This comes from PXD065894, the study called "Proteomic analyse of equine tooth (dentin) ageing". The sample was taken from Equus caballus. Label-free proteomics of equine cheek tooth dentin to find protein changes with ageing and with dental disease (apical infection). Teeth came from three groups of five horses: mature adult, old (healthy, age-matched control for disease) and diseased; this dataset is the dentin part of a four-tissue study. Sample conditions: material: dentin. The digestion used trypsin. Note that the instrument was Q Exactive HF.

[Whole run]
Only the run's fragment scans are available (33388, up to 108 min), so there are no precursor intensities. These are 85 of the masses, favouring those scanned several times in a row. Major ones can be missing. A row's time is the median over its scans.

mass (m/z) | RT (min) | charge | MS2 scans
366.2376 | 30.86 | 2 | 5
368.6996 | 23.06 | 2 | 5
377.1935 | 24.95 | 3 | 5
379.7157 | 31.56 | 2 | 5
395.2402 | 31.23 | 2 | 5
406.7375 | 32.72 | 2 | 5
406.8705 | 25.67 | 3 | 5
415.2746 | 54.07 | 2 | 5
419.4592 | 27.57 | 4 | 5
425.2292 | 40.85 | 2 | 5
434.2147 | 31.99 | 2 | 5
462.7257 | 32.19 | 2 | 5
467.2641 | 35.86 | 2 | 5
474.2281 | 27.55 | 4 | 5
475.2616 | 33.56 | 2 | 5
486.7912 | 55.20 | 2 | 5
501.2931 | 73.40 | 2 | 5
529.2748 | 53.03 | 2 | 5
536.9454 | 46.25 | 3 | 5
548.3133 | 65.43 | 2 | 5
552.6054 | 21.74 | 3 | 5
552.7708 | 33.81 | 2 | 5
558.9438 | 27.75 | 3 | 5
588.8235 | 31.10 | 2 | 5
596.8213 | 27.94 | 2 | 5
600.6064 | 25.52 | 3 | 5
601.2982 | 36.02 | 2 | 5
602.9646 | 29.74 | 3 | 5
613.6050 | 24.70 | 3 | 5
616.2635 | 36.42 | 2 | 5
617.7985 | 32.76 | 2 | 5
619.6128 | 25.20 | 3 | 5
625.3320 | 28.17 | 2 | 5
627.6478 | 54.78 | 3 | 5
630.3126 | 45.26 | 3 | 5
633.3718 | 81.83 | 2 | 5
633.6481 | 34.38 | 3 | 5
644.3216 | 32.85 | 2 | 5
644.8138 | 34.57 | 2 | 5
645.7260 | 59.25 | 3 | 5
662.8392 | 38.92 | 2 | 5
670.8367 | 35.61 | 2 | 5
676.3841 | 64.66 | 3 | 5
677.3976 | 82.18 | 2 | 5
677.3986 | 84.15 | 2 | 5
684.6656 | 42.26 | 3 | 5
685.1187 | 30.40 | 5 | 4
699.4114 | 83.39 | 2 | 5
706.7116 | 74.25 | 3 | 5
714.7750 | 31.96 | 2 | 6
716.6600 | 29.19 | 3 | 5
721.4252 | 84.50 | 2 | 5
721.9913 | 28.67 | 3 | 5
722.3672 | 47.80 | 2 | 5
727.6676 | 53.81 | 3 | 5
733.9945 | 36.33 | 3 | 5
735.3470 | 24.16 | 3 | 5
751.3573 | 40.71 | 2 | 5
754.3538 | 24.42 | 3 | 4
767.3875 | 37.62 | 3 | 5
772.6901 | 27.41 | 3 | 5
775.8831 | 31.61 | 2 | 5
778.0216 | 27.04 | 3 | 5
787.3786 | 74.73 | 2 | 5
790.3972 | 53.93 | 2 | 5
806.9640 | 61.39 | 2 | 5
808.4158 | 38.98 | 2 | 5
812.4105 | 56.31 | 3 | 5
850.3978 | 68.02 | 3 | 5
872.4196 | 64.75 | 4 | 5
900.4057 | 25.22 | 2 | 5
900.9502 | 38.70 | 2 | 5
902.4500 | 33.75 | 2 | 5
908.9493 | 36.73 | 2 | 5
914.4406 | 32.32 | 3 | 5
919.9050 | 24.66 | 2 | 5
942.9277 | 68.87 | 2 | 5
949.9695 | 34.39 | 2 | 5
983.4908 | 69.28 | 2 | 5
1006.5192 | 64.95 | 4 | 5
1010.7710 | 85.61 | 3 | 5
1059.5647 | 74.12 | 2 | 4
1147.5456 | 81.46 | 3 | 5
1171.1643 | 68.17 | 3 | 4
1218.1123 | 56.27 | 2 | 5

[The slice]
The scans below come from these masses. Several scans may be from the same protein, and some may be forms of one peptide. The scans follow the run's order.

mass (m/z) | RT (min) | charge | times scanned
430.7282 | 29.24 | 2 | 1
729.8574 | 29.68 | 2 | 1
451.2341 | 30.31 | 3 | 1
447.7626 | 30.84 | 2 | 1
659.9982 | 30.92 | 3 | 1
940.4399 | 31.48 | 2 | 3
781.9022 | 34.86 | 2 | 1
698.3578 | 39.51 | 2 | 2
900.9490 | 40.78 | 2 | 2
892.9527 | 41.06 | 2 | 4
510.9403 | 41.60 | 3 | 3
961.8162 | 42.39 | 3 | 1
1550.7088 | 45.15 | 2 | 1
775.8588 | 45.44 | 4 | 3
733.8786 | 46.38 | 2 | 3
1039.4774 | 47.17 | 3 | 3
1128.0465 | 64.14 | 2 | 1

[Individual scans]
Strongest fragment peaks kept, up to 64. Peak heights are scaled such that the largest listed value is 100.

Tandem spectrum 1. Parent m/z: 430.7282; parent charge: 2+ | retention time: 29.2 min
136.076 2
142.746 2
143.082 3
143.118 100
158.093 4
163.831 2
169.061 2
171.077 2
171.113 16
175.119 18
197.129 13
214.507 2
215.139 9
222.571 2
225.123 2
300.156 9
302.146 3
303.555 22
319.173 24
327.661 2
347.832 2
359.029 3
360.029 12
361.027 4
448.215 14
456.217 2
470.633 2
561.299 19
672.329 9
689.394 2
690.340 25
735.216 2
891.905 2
Assigned peaks:
y1 175.12
y3 319.17
y4 448.22
y5 561.30
y6 690.34
b2 171.11
b3 300.16
y1-NH3 158.09
y3-NH3 302.15
y6-H2O 672.33
a2 143.12
Potential peptides: {"GIEIEGSR": "secure"}
From: Dentin sialophosphoprotein (DSPP, F7BYK3)

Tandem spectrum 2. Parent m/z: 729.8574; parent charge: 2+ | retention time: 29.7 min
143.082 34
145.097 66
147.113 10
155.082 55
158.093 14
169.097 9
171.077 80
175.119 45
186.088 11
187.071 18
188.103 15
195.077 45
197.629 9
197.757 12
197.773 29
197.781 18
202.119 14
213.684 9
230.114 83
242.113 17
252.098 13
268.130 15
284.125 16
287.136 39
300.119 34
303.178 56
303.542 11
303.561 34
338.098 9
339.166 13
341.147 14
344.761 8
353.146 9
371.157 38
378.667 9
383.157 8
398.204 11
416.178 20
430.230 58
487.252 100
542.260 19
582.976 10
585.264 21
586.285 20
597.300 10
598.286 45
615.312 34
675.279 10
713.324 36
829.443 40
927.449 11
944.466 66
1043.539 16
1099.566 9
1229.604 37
Assigned peaks:
y1 147.11
y4 430.23
y5 487.25
y6 615.31
y8 829.44
y9 944.47
y10 1043.54
y12 1229.60
b2 230.11
b3 287.14
b4 416.18
y6-H2O 597.30
y6-NH3 598.29
y9-NH3 927.45
a2 202.12
GP internal 155.08
QG-CO internal 158.09
QG internal 186.09
GE internal 187.07
PGE internal 284.13
GPGE internal 341.15
Potential peptides: {"TQGEVDTIQGPGEK": "secure"}
From: Dentin sialophosphoprotein (DSPP, F7BYK3)

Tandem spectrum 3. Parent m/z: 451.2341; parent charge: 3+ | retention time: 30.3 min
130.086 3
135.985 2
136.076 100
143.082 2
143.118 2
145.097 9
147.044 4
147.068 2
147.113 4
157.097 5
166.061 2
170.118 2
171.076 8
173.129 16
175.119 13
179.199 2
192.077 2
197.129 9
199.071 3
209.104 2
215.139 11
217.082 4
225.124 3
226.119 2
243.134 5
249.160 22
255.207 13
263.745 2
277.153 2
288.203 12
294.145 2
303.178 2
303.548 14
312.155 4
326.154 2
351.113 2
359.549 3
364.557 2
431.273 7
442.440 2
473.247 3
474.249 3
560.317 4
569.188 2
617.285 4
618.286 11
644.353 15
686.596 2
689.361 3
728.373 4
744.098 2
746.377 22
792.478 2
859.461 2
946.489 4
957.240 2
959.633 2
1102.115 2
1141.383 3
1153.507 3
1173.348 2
Assigned peaks:
y1 147.11
y3 431.27
y4 560.32
y5 689.36
y6 746.38
y7 859.46
y8 946.49
b2 277.15
y1-NH3 130.09
y6-H2O 728.37
a2 249.16
ES-H2O internal 199.07
LE-CO internal 215.14
ES internal 217.08
LE-H2O internal 225.12
LE internal 243.13
Imm-Y 136.08
Potential peptides: {"YLESLGEEQRK": "secure"}
From: Nucleobindin-1 (NUCB1, A0A3Q2KN19)

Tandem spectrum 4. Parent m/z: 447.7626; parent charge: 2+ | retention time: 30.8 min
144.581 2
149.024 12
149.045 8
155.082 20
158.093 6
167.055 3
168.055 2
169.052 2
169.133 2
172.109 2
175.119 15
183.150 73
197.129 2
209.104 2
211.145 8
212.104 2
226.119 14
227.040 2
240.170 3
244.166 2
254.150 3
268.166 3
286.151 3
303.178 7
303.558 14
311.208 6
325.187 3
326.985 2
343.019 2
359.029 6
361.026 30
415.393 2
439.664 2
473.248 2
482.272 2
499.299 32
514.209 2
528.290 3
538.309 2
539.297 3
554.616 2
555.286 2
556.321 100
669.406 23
Assigned peaks:
y1 175.12
y3 303.18
y5 499.30
y6 556.32
y7 669.41
b3 226.12
y1-NH3 158.09
y3-NH3 286.15
y5-NH3 482.27
y6-NH3 539.30
GP internal 155.08
PV-CO internal 169.13
PI-CO internal 183.15
PV internal 197.13
PI internal 211.15
GPV internal 254.15
GPI internal 268.17
GPIG internal 325.19
Potential peptides: {"AGPIGPVGAR": "secure"}
From: Collagen type I alpha 1 chain (COL1A1, A0A9L0RB71)

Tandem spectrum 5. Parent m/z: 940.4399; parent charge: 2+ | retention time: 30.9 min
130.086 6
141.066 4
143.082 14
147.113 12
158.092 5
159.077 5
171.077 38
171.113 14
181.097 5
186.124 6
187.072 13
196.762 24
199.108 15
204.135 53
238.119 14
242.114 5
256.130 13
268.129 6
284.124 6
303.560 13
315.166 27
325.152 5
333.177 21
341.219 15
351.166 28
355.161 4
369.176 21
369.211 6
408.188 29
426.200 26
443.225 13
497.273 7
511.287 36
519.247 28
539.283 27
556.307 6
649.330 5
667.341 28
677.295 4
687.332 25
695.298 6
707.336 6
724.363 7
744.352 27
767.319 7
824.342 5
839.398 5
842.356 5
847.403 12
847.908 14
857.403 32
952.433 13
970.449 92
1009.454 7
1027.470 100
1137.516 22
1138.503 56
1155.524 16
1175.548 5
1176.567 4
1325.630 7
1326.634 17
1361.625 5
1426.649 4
Assigned peaks:
y1 147.11
y2 204.14
y3 333.18
y5 519.25
y7 687.33
y8 744.35
y9 857.40
y10 970.45
y11 1027.47
y12 1155.52
y14 1325.63
y18 2+ 847.40
b2 187.07
b15 1361.63
y1-NH3 130.09
y2-H2O 186.12
y3-H2O 315.17
y9-H2O 839.40
y10-H2O 952.43
y11-H2O 1009.45
y12-H2O 1137.52
y12-NH3 1138.50
b8-H2O 707.34
b13-H2O 1175.55
a2 159.08
P(ox)G-CO internal 143.08
P(ox)G internal 171.08
GI internal 171.11
PT-H2O internal 181.10
PT internal 199.11
GPT-H2O internal 238.12
GPT internal 256.13
P(ox)GP internal 268.13
GP(ox)P(ox) internal 284.12
PAGE internal 355.16
P(ox)GPT internal 369.18
PTGI internal 369.21
P(ox)GPTG internal 426.20
PTGIQ internal 497.27
P(ox)GPTGI internal 539.28
y18 2+ isotope 847.91
Potential peptides: {"GEP(ox)GPTGIQGP(ox)P(ox)GPAGEEGK": "uncertain", "GEPGP(ox)TGIQGP(ox)P(ox)GPAGEEGK": "outside chance"}
From: Collagen type I alpha 1 chain (COL1A1, A0A9L0RB71), if the peptide is right

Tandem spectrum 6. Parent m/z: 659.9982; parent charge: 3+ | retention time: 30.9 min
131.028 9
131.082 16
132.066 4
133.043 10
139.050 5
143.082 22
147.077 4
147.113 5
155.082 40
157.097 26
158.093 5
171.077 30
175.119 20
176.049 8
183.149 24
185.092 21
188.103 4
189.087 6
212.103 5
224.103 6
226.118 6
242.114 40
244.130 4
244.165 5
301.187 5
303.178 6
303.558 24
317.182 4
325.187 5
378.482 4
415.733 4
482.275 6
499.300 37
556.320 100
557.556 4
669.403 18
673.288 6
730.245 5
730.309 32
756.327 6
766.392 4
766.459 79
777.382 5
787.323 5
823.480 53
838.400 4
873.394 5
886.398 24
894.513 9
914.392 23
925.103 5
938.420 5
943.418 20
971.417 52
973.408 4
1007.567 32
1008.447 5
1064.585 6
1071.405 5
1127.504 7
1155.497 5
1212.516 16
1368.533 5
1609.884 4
Compared with scan 4, the neutral mass is about 1083.46 Da heavier. Recurring here: that scan's y1, y3, y5, y6 and y7.
Assigned peaks:
y1 175.12
y3 303.18
y5 499.30
y6 556.32
y7 669.40
y8 766.46
y9 823.48
y10 894.51
y11 1007.57
y12 1064.59
b7 673.29
b8 730.31
b10 914.39
b11 971.42
b13 1155.50
b14 1212.52
b19 2+ 838.40
y1-NH3 158.09
y5-NH3 482.28
a10 886.40
a11 943.42
a13 1127.50
GP(ox)-CO internal 143.08
GP internal 155.08
VG internal 157.10
GP(ox) internal 171.08
P(ox)A internal 185.09
AGP internal 226.12
AGP(ox) internal 242.11
GPIG internal 325.19
Potential peptides: {"SGDRGEAGP(ox)AGP(ox)AGPIGPVGAR": "favoured"}
From: Collagen type I alpha 1 chain (COL1A1, A0A9L0RB71), if the peptide is right

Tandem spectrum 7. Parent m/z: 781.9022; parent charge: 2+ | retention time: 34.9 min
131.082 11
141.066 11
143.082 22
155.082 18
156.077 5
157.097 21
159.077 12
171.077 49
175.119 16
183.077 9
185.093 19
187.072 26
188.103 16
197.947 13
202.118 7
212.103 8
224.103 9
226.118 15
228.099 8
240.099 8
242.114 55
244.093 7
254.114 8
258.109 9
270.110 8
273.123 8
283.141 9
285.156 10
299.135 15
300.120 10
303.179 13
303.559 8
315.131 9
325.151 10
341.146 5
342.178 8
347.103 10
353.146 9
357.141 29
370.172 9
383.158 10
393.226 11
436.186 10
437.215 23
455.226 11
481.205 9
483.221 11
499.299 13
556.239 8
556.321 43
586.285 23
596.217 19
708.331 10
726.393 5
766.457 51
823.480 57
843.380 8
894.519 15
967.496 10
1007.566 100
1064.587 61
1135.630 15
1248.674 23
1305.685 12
Compared with scan 4, this peptide measures about 668.28 Da heavier. Recurring here: scan 4's y1, y3, y5 and y6.
Assigned peaks:
y1 175.12
y3 303.18
y5 499.30
y6 556.32
y8 766.46
y9 823.48
y10 894.52
y11 1007.57
y12 1064.59
y13 1135.63
y14 1248.67
y15 1305.69
b2 187.07
b3 258.11
b4 315.13
b7 556.24
b3-H2O 240.10
b6-H2O 481.21
a2 159.08
GP(ox)-CO internal 143.08
GP internal 155.08
VG internal 157.10
GP(ox) internal 171.08
P(ox)A internal 185.09
AGP internal 226.12
AGP(ox) internal 242.11
GP(ox)AG internal 299.14
P(ox)AGP(ox)AG internal 483.22
Potential peptides: {"GEAGP(ox)AGP(ox)AGPIGPVGAR": "probable"}
From: Collagen type I alpha 1 chain (COL1A1, A0A9L0RB71)

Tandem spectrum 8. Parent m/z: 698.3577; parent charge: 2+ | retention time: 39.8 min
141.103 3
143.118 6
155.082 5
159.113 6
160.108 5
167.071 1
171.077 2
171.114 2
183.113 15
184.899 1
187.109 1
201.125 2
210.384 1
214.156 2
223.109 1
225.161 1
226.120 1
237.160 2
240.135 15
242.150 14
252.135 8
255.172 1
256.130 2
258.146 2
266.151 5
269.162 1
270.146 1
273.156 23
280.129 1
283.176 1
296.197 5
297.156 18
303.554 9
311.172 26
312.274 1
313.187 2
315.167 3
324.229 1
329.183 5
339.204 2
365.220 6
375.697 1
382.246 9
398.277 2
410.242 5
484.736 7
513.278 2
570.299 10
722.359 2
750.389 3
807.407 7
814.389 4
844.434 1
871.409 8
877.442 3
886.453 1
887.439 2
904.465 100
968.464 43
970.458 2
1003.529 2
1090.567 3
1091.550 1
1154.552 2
Assigned peaks:
y5 513.28
y6 570.30
y8 814.39
y9 871.41
y10 968.46
y10 2+ 484.74
b3 242.15
b4 329.18
y8-CH4SO 750.39
y9-CH4SO 807.41
y10-CH4SO 904.47
y11-CH4SO 1003.53
y12-CH4SO 1090.57
b4-H2O 311.17
b5-H2O 410.24
a3 214.16
GIS-H2O internal 240.14
PGP internal 252.14
GIS internal 258.15
Potential peptides: {"AGISVPGPM(ox)GPSGPR": "favoured", "AGISVPGP(ox)MGPSGPR": "outside chance"}
From: Collagen type I alpha 1 chain (COL1A1, A0A9L0RB71)

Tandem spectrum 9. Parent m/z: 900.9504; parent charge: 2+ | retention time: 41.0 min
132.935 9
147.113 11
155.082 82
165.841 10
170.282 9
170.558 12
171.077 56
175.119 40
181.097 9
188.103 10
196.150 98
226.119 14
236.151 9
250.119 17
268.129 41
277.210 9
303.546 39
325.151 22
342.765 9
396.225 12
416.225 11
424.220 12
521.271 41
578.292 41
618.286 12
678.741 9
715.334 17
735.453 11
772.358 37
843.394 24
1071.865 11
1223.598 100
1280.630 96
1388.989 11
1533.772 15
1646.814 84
Assigned peaks:
y1 175.12
y6 618.29
y7 715.33
y8 772.36
y9 843.39
y13 1223.60
y14 1280.63
y17 1533.77
y18 1646.81
b2 155.08
b3 268.13
b4 325.15
b6 521.27
b7 578.29
b3-H2O 250.12
P(ox)G internal 171.08
AGP internal 226.12
P(ox)GPVG internal 424.22
Potential peptides: {"GPP(ox)GPVGPP(ox)GLAGPP(ox)GESGR": "favoured"}
From: Collagen type I alpha 1 chain (COL1A1, A0A9L0RB71), if the peptide is right

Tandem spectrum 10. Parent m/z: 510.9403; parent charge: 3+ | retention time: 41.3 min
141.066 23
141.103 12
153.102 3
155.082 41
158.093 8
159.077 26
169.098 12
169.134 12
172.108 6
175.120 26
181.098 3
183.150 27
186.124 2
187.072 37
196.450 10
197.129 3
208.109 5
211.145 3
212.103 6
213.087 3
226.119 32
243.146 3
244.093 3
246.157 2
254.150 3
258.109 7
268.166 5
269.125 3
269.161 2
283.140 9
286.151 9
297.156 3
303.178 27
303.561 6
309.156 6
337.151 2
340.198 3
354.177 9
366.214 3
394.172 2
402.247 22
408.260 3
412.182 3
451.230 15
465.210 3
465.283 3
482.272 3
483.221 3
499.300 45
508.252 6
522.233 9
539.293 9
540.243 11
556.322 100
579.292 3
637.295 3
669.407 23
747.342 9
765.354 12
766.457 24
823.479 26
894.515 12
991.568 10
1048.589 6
Compared with scan 7, this peptide measures about 31.99 Da lighter. The peaks in common include scan 7's b3, y1, y3, y5, y6, y8, y9 and y10.
Assigned peaks:
y1 175.12
y2 246.16
y3 303.18
y4 402.25
y5 499.30
y6 556.32
y7 669.41
y8 766.46
y9 823.48
y10 894.52
y11 991.57
y12 1048.59
b2 187.07
b3 258.11
b5 412.18
b6 483.22
b7 540.24
b8 637.30
b10 765.35
y1-NH3 158.09
y3-NH3 286.15
y5-NH3 482.27
y6-NH3 539.29
b5-H2O 394.17
b6-H2O 465.21
b7-H2O 522.23
b10-H2O 747.34
a2 159.08
PA-CO internal 141.10
GP internal 155.08
PA internal 169.10
PV-CO internal 169.13
PI-CO internal 183.15
PV internal 197.13
PI internal 211.15
AGP internal 226.12
GPV internal 254.15
GPI internal 268.17
GPAG internal 283.14
AGPA internal 297.16
PAGPAG internal 451.23
Potential peptides: {"GEAGPAGPAGPIGPVGAR": "secure"}
From: Collagen type I alpha 1 chain (COL1A1, A0A9L0RB71)

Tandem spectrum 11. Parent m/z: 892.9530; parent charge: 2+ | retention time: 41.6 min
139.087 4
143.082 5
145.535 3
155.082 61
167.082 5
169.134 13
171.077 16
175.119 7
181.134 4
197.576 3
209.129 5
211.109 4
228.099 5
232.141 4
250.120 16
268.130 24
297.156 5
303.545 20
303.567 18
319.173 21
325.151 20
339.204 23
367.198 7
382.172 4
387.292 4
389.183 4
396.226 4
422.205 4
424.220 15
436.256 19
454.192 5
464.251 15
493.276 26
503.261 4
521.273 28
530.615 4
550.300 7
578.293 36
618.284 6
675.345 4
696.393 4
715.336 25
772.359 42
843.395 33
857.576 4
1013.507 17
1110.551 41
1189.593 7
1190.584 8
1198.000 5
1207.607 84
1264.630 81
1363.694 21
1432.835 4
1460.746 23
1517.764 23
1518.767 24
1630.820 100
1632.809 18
Assigned peaks:
y1 175.12
y2 232.14
y3 319.17
y6 618.28
y7 715.34
y8 772.36
y9 843.40
y11 1013.51
y12 1110.55
y13 1207.61
y14 1264.63
y15 1363.69
y16 1460.75
y17 1517.76
y18 1630.82
b2 155.08
b3 268.13
b4 325.15
b5 422.21
b6 521.27
b7 578.29
b8 675.35
y13-H2O 1189.59
y13-NH3 1190.58
b3-H2O 250.12
b6-H2O 503.26
a4 297.16
a6 493.28
a7 550.30
P(ox)G-CO internal 143.08
P(ox)G internal 171.08
PP(ox) internal 211.11
PGLA internal 339.20
P(ox)GPV internal 367.20
PGLAG internal 396.23
P(ox)GPVG internal 424.22
PPGLA internal 436.26
PP(ox)GPV internal 464.25
y17 isotope 1518.77
Potential peptides: {"GPP(ox)GPVGPPGLAGPP(ox)GESGR": "favoured"}
From: Collagen type I alpha 1 chain (COL1A1, A0A9L0RB71), if the peptide is right

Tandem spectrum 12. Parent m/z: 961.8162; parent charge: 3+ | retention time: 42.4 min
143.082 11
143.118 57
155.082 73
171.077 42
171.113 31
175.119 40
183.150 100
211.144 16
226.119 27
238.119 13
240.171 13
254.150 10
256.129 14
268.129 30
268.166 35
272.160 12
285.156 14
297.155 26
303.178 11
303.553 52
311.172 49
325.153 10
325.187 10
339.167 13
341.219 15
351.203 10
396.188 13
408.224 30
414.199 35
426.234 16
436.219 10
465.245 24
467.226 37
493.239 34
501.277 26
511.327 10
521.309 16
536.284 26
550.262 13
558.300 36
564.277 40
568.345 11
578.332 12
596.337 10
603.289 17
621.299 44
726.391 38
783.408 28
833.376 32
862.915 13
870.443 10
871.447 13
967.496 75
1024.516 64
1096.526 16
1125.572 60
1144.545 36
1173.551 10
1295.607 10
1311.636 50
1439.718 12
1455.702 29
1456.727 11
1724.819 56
Assigned peaks:
y1 175.12
y3 303.18
y5 501.28
y6 558.30
y8 726.39
y9 783.41
y10 870.44
y11 967.50
y12 1024.52
y13 1125.57
y15 1311.64
y16 1439.72
y19 1724.82
y19 2+ 862.92
y26 2+ 1144.55
b2 171.11
b3 272.16
b5 426.23
b7 596.34
b3-H2O 254.15
b4-H2O 311.17
b5-H2O 408.22
b6-H2O 521.31
b7-H2O 578.33
a2 143.12
a7 568.35
P(ox)G-CO internal 143.08
GP internal 155.08
P(ox)G internal 171.08
PI-CO internal 183.15
PI internal 211.14
GPA internal 226.12
TGP-H2O internal 238.12
TGP internal 256.13
GPP(ox) internal 268.13
GPI internal 268.17
PAGA internal 297.16
GPP(ox)G internal 325.15
GPIG internal 325.19
P(ox)GPA internal 339.17
P(ox)GPAG internal 396.19
P(ox)GDK internal 414.20
PP(ox)GPA internal 436.22
P(ox)GPAGA internal 467.23
PP(ox)GPAG internal 493.24
Potential peptides: {"GLTGPIGPP(ox)GPAGAP(ox)GDKGETGPSGPAGPTGAR": "favoured"}
From: Collagen type I alpha 1 chain (COL1A1, A0A9L0RB71), if the peptide is right

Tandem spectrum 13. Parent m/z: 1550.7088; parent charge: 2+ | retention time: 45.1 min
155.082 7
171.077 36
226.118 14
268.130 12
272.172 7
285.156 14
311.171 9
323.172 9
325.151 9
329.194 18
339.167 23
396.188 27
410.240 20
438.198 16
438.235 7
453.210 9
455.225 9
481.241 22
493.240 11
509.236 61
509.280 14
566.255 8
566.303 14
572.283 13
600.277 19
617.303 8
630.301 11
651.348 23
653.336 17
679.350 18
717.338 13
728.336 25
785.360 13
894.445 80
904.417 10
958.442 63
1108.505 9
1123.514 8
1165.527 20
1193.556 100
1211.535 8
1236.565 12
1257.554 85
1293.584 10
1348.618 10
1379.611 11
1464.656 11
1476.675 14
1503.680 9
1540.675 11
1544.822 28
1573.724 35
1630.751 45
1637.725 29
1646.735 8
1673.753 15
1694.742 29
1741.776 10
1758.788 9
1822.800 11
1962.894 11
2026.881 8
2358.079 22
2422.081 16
Assigned peaks:
y2 272.17
y3 329.19
y6 630.30
y7 717.34
y10 958.44
y13 1257.55
y16 1540.68
y17 1637.73
y18 1694.74
y19 1822.80
y21 2026.88
y25 2422.08
y25 2+ 1211.54
b5 438.24
b8 679.35
y5-CH4SO 509.28
y6-CH4SO 566.30
y7-CH4SO 653.34
y10-CH4SO 894.45
y13-CH4SO 1193.56
y15-CH4SO 1379.61
y16-CH4SO 1476.68
y17-CH4SO 1573.72
y18-CH4SO 1630.75
y21-CH4SO 1962.89
y25-CH4SO 2358.08
b4-H2O 323.17
a5 410.24
a8 651.35
P(ox)GP internal 268.13
GPP(ox)G internal 325.15
PP(ox)GA internal 339.17
P(ox)GPQ internal 396.19
P(ox)GPP(ox)G internal 438.20
P(ox)GPQG internal 453.21
P(ox)GPP(ox)GA internal 509.24
P(ox)GPQGF internal 600.28
Potential peptides: {"GLP(ox)GPP(ox)GAP(ox)GPQGFQGPPGEP(ox)GEP(ox)GASGPM(ox)GPR": "outside chance", "GLP(ox)GPP(ox)GAP(ox)GPQGFQGPPGEP(ox)GEP(ox)GASGP(ox)MGPR": "outside chance"}
From: Collagen type I alpha 1 chain (COL1A1, A0A9L0RB71), if the peptide is right

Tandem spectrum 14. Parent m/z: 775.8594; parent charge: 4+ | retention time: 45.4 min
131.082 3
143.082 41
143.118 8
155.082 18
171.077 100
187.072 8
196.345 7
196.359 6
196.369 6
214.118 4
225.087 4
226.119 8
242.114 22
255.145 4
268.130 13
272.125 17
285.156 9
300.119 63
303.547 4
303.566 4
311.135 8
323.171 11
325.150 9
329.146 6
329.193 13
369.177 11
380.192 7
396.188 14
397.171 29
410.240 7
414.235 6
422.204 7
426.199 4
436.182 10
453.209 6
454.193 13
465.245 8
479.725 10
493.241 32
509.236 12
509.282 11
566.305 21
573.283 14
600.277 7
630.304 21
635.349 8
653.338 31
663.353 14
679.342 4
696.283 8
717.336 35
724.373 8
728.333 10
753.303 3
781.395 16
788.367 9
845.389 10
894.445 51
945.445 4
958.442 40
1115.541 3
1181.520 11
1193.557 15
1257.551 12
Assigned peaks:
y3 329.19
y5 573.28
y6 630.30
y7 717.34
y8 788.37
y9 845.39
y10 958.44
y10 2+ 479.73
y13 1257.55
b8 663.35
b13 1115.54
y2-NH3 255.15
y5-CH4SO 509.28
y6-CH4SO 566.31
y7-CH4SO 653.34
y8-CH4SO 724.37
y9-CH4SO 781.40
y10-CH4SO 894.45
y13-CH4SO 1193.56
b4-H2O 323.17
a2 143.12
a8 635.35
PGA internal 226.12
GAP(ox) internal 242.11
P(ox)GP internal 268.13
P(ox)GE internal 300.12
GPP(ox)G internal 325.15
P(ox)GAS internal 329.15
P(ox)GPQ internal 396.19
PP(ox)GE internal 397.17
P(ox)GPPG internal 422.20
P(ox)GPQG internal 453.21
P(ox)GPPGA internal 493.24
P(ox)GPQGF internal 600.28
Potential peptides: {"GLP(ox)GPPGAP(ox)GPQGFQGPP(ox)GEP(ox)GEP(ox)GASGPM(ox)GPR": "outside chance", "GLP(ox)GPP(ox)GAPGPQGFQGPP(ox)GEP(ox)GEP(ox)GASGPM(ox)GPR": "outside chance", "GLP(ox)GPPGAP(ox)GPQGFQGPP(ox)GEP(ox)GEP(ox)GASGP(ox)MGPR": "outside chance"}
From: Collagen type I alpha 1 chain (COL1A1, A0A9L0RB71), if the peptide is right

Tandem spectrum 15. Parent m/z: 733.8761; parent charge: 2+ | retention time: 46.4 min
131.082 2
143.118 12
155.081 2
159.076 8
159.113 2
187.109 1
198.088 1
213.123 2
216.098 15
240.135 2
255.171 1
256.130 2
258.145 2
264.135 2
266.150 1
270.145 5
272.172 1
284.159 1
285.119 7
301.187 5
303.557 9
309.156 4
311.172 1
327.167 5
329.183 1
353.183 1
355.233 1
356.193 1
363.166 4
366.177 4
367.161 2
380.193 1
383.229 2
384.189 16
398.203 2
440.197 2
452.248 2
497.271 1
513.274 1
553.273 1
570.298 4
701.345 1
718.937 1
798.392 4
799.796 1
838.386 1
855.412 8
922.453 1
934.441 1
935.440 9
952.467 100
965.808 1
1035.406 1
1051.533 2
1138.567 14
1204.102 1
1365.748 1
Assigned peaks:
y2 272.17
y5 513.27
y6 570.30
y7 701.35
y8 798.39
y9 855.41
y10 952.47
b2 159.08
b3 216.10
b4 329.18
b12 1051.53
b13 1138.57
y6-NH3 553.27
y9-NH3 838.39
y10-NH3 935.44
b3-H2O 198.09
b4-H2O 311.17
b5-H2O 398.20
b6-H2O 497.27
a2 131.08
a4 301.19
PG internal 155.08
SV-CO internal 159.11
SV internal 187.11
GIS-H2O internal 240.14
GIS internal 258.15
SVP-H2O internal 266.15
SVP internal 284.16
PGPMG internal 440.20
Potential peptides: {"SAGISVPGPMGPSGPR": "secure"}
From: Collagen type I alpha 1 chain (COL1A1, A0A9L0RB71)

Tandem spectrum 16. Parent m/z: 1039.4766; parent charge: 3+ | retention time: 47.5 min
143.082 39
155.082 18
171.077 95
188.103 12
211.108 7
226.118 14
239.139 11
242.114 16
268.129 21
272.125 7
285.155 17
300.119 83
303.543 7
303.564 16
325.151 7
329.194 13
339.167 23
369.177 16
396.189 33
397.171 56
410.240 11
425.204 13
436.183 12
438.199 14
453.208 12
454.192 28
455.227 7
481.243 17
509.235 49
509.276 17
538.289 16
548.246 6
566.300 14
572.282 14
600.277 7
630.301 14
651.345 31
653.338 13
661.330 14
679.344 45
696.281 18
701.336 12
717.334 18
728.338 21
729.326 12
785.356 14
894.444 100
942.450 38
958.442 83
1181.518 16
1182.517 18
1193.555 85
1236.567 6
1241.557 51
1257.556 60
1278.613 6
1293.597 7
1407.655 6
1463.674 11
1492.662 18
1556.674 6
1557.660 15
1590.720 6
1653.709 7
Assigned peaks:
y3 329.19
y6 630.30
y7 717.33
y10 958.44
y13 1257.56
y16 1556.67
y17 1653.71
b8 679.34
b14 1278.61
b16 1463.67
y7-CH4SO 653.34
y10-CH4SO 894.44
y13-CH4SO 1193.56
y16-CH4SO 1492.66
b8-H2O 661.33
a8 651.35
Potential peptides: {"GLP(ox)GP(ox)PGAP(ox)GPQGFQGPP(ox)GEP(ox)GEP(ox)GASGPM(ox)GPR": "outside chance", "GLP(ox)GPP(ox)GAP(ox)GPQGFQGP(ox)P(ox)GEPGEP(ox)GASGPM(ox)GPR": "outside chance"}
From: Collagen type I alpha 1 chain (COL1A1, A0A9L0RB71), if the peptide is right

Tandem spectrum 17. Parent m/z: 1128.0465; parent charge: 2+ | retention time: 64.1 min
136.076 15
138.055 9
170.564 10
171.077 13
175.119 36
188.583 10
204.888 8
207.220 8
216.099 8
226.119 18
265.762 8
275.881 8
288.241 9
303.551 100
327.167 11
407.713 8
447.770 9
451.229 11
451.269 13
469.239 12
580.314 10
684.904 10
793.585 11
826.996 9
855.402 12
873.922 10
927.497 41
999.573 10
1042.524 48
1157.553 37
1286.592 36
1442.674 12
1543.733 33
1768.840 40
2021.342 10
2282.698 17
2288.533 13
Assigned peaks:
y1 175.12
y3 451.27
y4 580.31
y7 927.50
y8 1042.52
y9 1157.55
y10 1286.59
y12 1442.67
y13 1543.73
y15 1768.84
b3 216.10
b6-H2O 469.24
PQ internal 226.12
TPQ internal 327.17
Imm-Y 136.08
Potential peptides: {"GGTLGTPQTGVEN(deam)DALYEYLR": "secure"}
From: C-type lectin domain family 3 member B (CLEC3B, A0A3Q2GT53)

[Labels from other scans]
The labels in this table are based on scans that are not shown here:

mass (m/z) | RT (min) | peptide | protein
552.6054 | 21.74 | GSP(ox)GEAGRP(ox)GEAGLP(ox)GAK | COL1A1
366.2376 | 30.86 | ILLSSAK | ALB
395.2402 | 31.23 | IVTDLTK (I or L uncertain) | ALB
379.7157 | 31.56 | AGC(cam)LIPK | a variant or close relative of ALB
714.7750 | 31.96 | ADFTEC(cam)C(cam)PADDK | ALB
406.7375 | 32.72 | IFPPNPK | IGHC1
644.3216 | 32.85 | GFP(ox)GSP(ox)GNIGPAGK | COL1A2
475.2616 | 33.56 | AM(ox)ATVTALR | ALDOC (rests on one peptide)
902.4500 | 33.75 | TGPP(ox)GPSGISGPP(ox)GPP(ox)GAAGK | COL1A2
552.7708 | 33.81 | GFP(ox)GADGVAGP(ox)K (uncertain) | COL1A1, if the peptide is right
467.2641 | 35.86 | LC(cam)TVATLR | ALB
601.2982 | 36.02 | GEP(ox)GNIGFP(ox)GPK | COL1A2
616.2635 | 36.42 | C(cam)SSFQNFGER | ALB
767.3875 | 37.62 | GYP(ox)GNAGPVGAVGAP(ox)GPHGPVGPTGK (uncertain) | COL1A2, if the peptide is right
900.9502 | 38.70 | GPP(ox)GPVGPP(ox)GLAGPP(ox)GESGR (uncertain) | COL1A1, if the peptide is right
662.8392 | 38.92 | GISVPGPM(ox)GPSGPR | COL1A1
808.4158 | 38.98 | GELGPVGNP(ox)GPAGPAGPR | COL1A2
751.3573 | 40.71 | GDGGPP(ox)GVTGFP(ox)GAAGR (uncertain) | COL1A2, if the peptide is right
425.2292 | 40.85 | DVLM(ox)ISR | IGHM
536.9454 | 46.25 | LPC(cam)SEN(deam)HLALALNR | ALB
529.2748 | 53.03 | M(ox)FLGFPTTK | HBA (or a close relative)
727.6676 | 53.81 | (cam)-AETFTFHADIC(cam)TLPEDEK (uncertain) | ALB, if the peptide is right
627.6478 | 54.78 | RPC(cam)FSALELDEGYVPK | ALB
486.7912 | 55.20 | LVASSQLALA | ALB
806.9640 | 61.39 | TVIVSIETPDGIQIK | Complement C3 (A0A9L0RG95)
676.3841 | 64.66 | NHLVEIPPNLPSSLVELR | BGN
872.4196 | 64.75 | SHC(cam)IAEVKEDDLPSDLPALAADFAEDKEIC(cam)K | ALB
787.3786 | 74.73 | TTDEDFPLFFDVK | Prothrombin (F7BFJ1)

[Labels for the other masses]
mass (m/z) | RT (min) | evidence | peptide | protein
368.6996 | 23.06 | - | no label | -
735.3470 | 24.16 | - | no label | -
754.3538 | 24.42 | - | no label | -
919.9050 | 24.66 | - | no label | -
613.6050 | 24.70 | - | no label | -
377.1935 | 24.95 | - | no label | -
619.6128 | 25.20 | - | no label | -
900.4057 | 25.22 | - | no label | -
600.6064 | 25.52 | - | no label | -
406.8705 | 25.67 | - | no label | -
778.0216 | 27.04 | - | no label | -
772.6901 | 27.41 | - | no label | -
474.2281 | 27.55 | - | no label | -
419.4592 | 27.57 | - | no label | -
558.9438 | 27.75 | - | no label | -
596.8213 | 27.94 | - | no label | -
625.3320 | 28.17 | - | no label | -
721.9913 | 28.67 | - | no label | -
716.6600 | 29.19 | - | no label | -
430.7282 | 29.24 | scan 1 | GIEIEGSR | DSPP
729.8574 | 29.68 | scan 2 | TQGEVDTIQGPGEK | DSPP
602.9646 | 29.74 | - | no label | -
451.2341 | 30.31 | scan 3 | YLESLGEEQRK | NUCB1
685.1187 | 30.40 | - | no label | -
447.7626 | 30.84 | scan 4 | AGPIGPVGAR | COL1A1
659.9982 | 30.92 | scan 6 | SGDRGEAGP(ox)AGP(ox)AGPIGPVGAR (uncertain) | COL1A1, if the peptide is right
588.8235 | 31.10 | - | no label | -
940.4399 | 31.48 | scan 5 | GEP(ox)GPTGIQGP(ox)P(ox)GPAGEEGK (only a guess) | COL1A1, if the peptide is right
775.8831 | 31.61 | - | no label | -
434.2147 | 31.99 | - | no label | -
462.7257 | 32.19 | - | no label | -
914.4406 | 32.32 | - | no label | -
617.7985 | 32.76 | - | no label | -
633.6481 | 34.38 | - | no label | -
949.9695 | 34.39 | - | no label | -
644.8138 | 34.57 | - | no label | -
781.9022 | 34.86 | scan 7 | GEAGP(ox)AGP(ox)AGPIGPVGAR | COL1A1
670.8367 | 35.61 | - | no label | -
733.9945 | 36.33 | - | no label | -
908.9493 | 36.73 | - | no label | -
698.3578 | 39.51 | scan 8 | AGISVPGPM(ox)GPSGPR (site uncertain) | COL1A1
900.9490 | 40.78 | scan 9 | GPP(ox)GPVGPP(ox)GLAGPP(ox)GESGR (uncertain) | COL1A1, if the peptide is right
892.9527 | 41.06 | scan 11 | GPP(ox)GPVGPPGLAGPP(ox)GESGR (uncertain) | COL1A1, if the peptide is right
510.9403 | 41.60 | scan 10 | GEAGPAGPAGPIGPVGAR | COL1A1
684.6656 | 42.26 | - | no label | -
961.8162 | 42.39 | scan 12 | GLTGPIGPP(ox)GPAGAP(ox)GDKGETGPSGPAGPTGAR (uncertain) | COL1A1, if the peptide is right
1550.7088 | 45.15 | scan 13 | GLP(ox)GPP(ox)GAP(ox)GPQGFQGPPGEP(ox)GEP(ox)GASGPM(ox)GPR (only a guess) | COL1A1, if the peptide is right
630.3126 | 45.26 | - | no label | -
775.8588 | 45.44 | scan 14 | GLP(ox)GPPGAP(ox)GPQGFQGPP(ox)GEP(ox)GEP(ox)GASGPM(ox)GPR (only a guess) | COL1A1, if the peptide is right
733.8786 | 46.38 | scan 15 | SAGISVPGPMGPSGPR | COL1A1
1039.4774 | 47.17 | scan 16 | GLP(ox)GP(ox)PGAP(ox)GPQGFQGPP(ox)GEP(ox)GEP(ox)GASGPM(ox)GPR (only a guess) | COL1A1, if the peptide is right
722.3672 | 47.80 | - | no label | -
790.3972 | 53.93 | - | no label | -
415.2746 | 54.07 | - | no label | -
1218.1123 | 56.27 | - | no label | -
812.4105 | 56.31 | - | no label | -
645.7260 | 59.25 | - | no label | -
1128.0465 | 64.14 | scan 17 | GGTLGTPQTGVEN(deam)DALYEYLR | CLEC3B
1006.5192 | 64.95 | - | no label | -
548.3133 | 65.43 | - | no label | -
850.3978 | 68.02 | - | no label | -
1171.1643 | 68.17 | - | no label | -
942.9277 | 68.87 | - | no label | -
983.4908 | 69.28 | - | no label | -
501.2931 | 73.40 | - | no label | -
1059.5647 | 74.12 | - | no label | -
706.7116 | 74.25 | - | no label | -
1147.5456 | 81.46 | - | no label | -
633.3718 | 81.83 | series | likely a PEG-type polymer or detergent, one of a series 44.026 Da apart in neutral mass | -
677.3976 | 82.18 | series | likely a PEG-type polymer or detergent, one of a series 44.026 Da apart in neutral mass | -
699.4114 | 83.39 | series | likely a PEG-type polymer or detergent, one of a series 44.026 Da apart in neutral mass | -
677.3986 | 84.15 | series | likely a PEG-type polymer or detergent, one of a series 44.026 Da apart in neutral mass | -
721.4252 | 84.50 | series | likely a PEG-type polymer or detergent, one of a series 44.026 Da apart in neutral mass | -
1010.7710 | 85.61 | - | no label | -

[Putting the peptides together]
- Scans 1 and 2: 2 peptides of Dentin sialophosphoprotein (DSPP, F7BYK3). These scans cover residues 347-354 and 389-402 of its 1110 residues.
- Scans 4, 7, 8, 10 and 15: 4 peptides of Collagen type I alpha 1 chain (COL1A1, A0A9L0RB71). These scans cover residues 163-178 and 1058-1075 of its 1455 residues. Scans 5, 6, 9, 11, 12, 13, 14 and 16 may belong here too.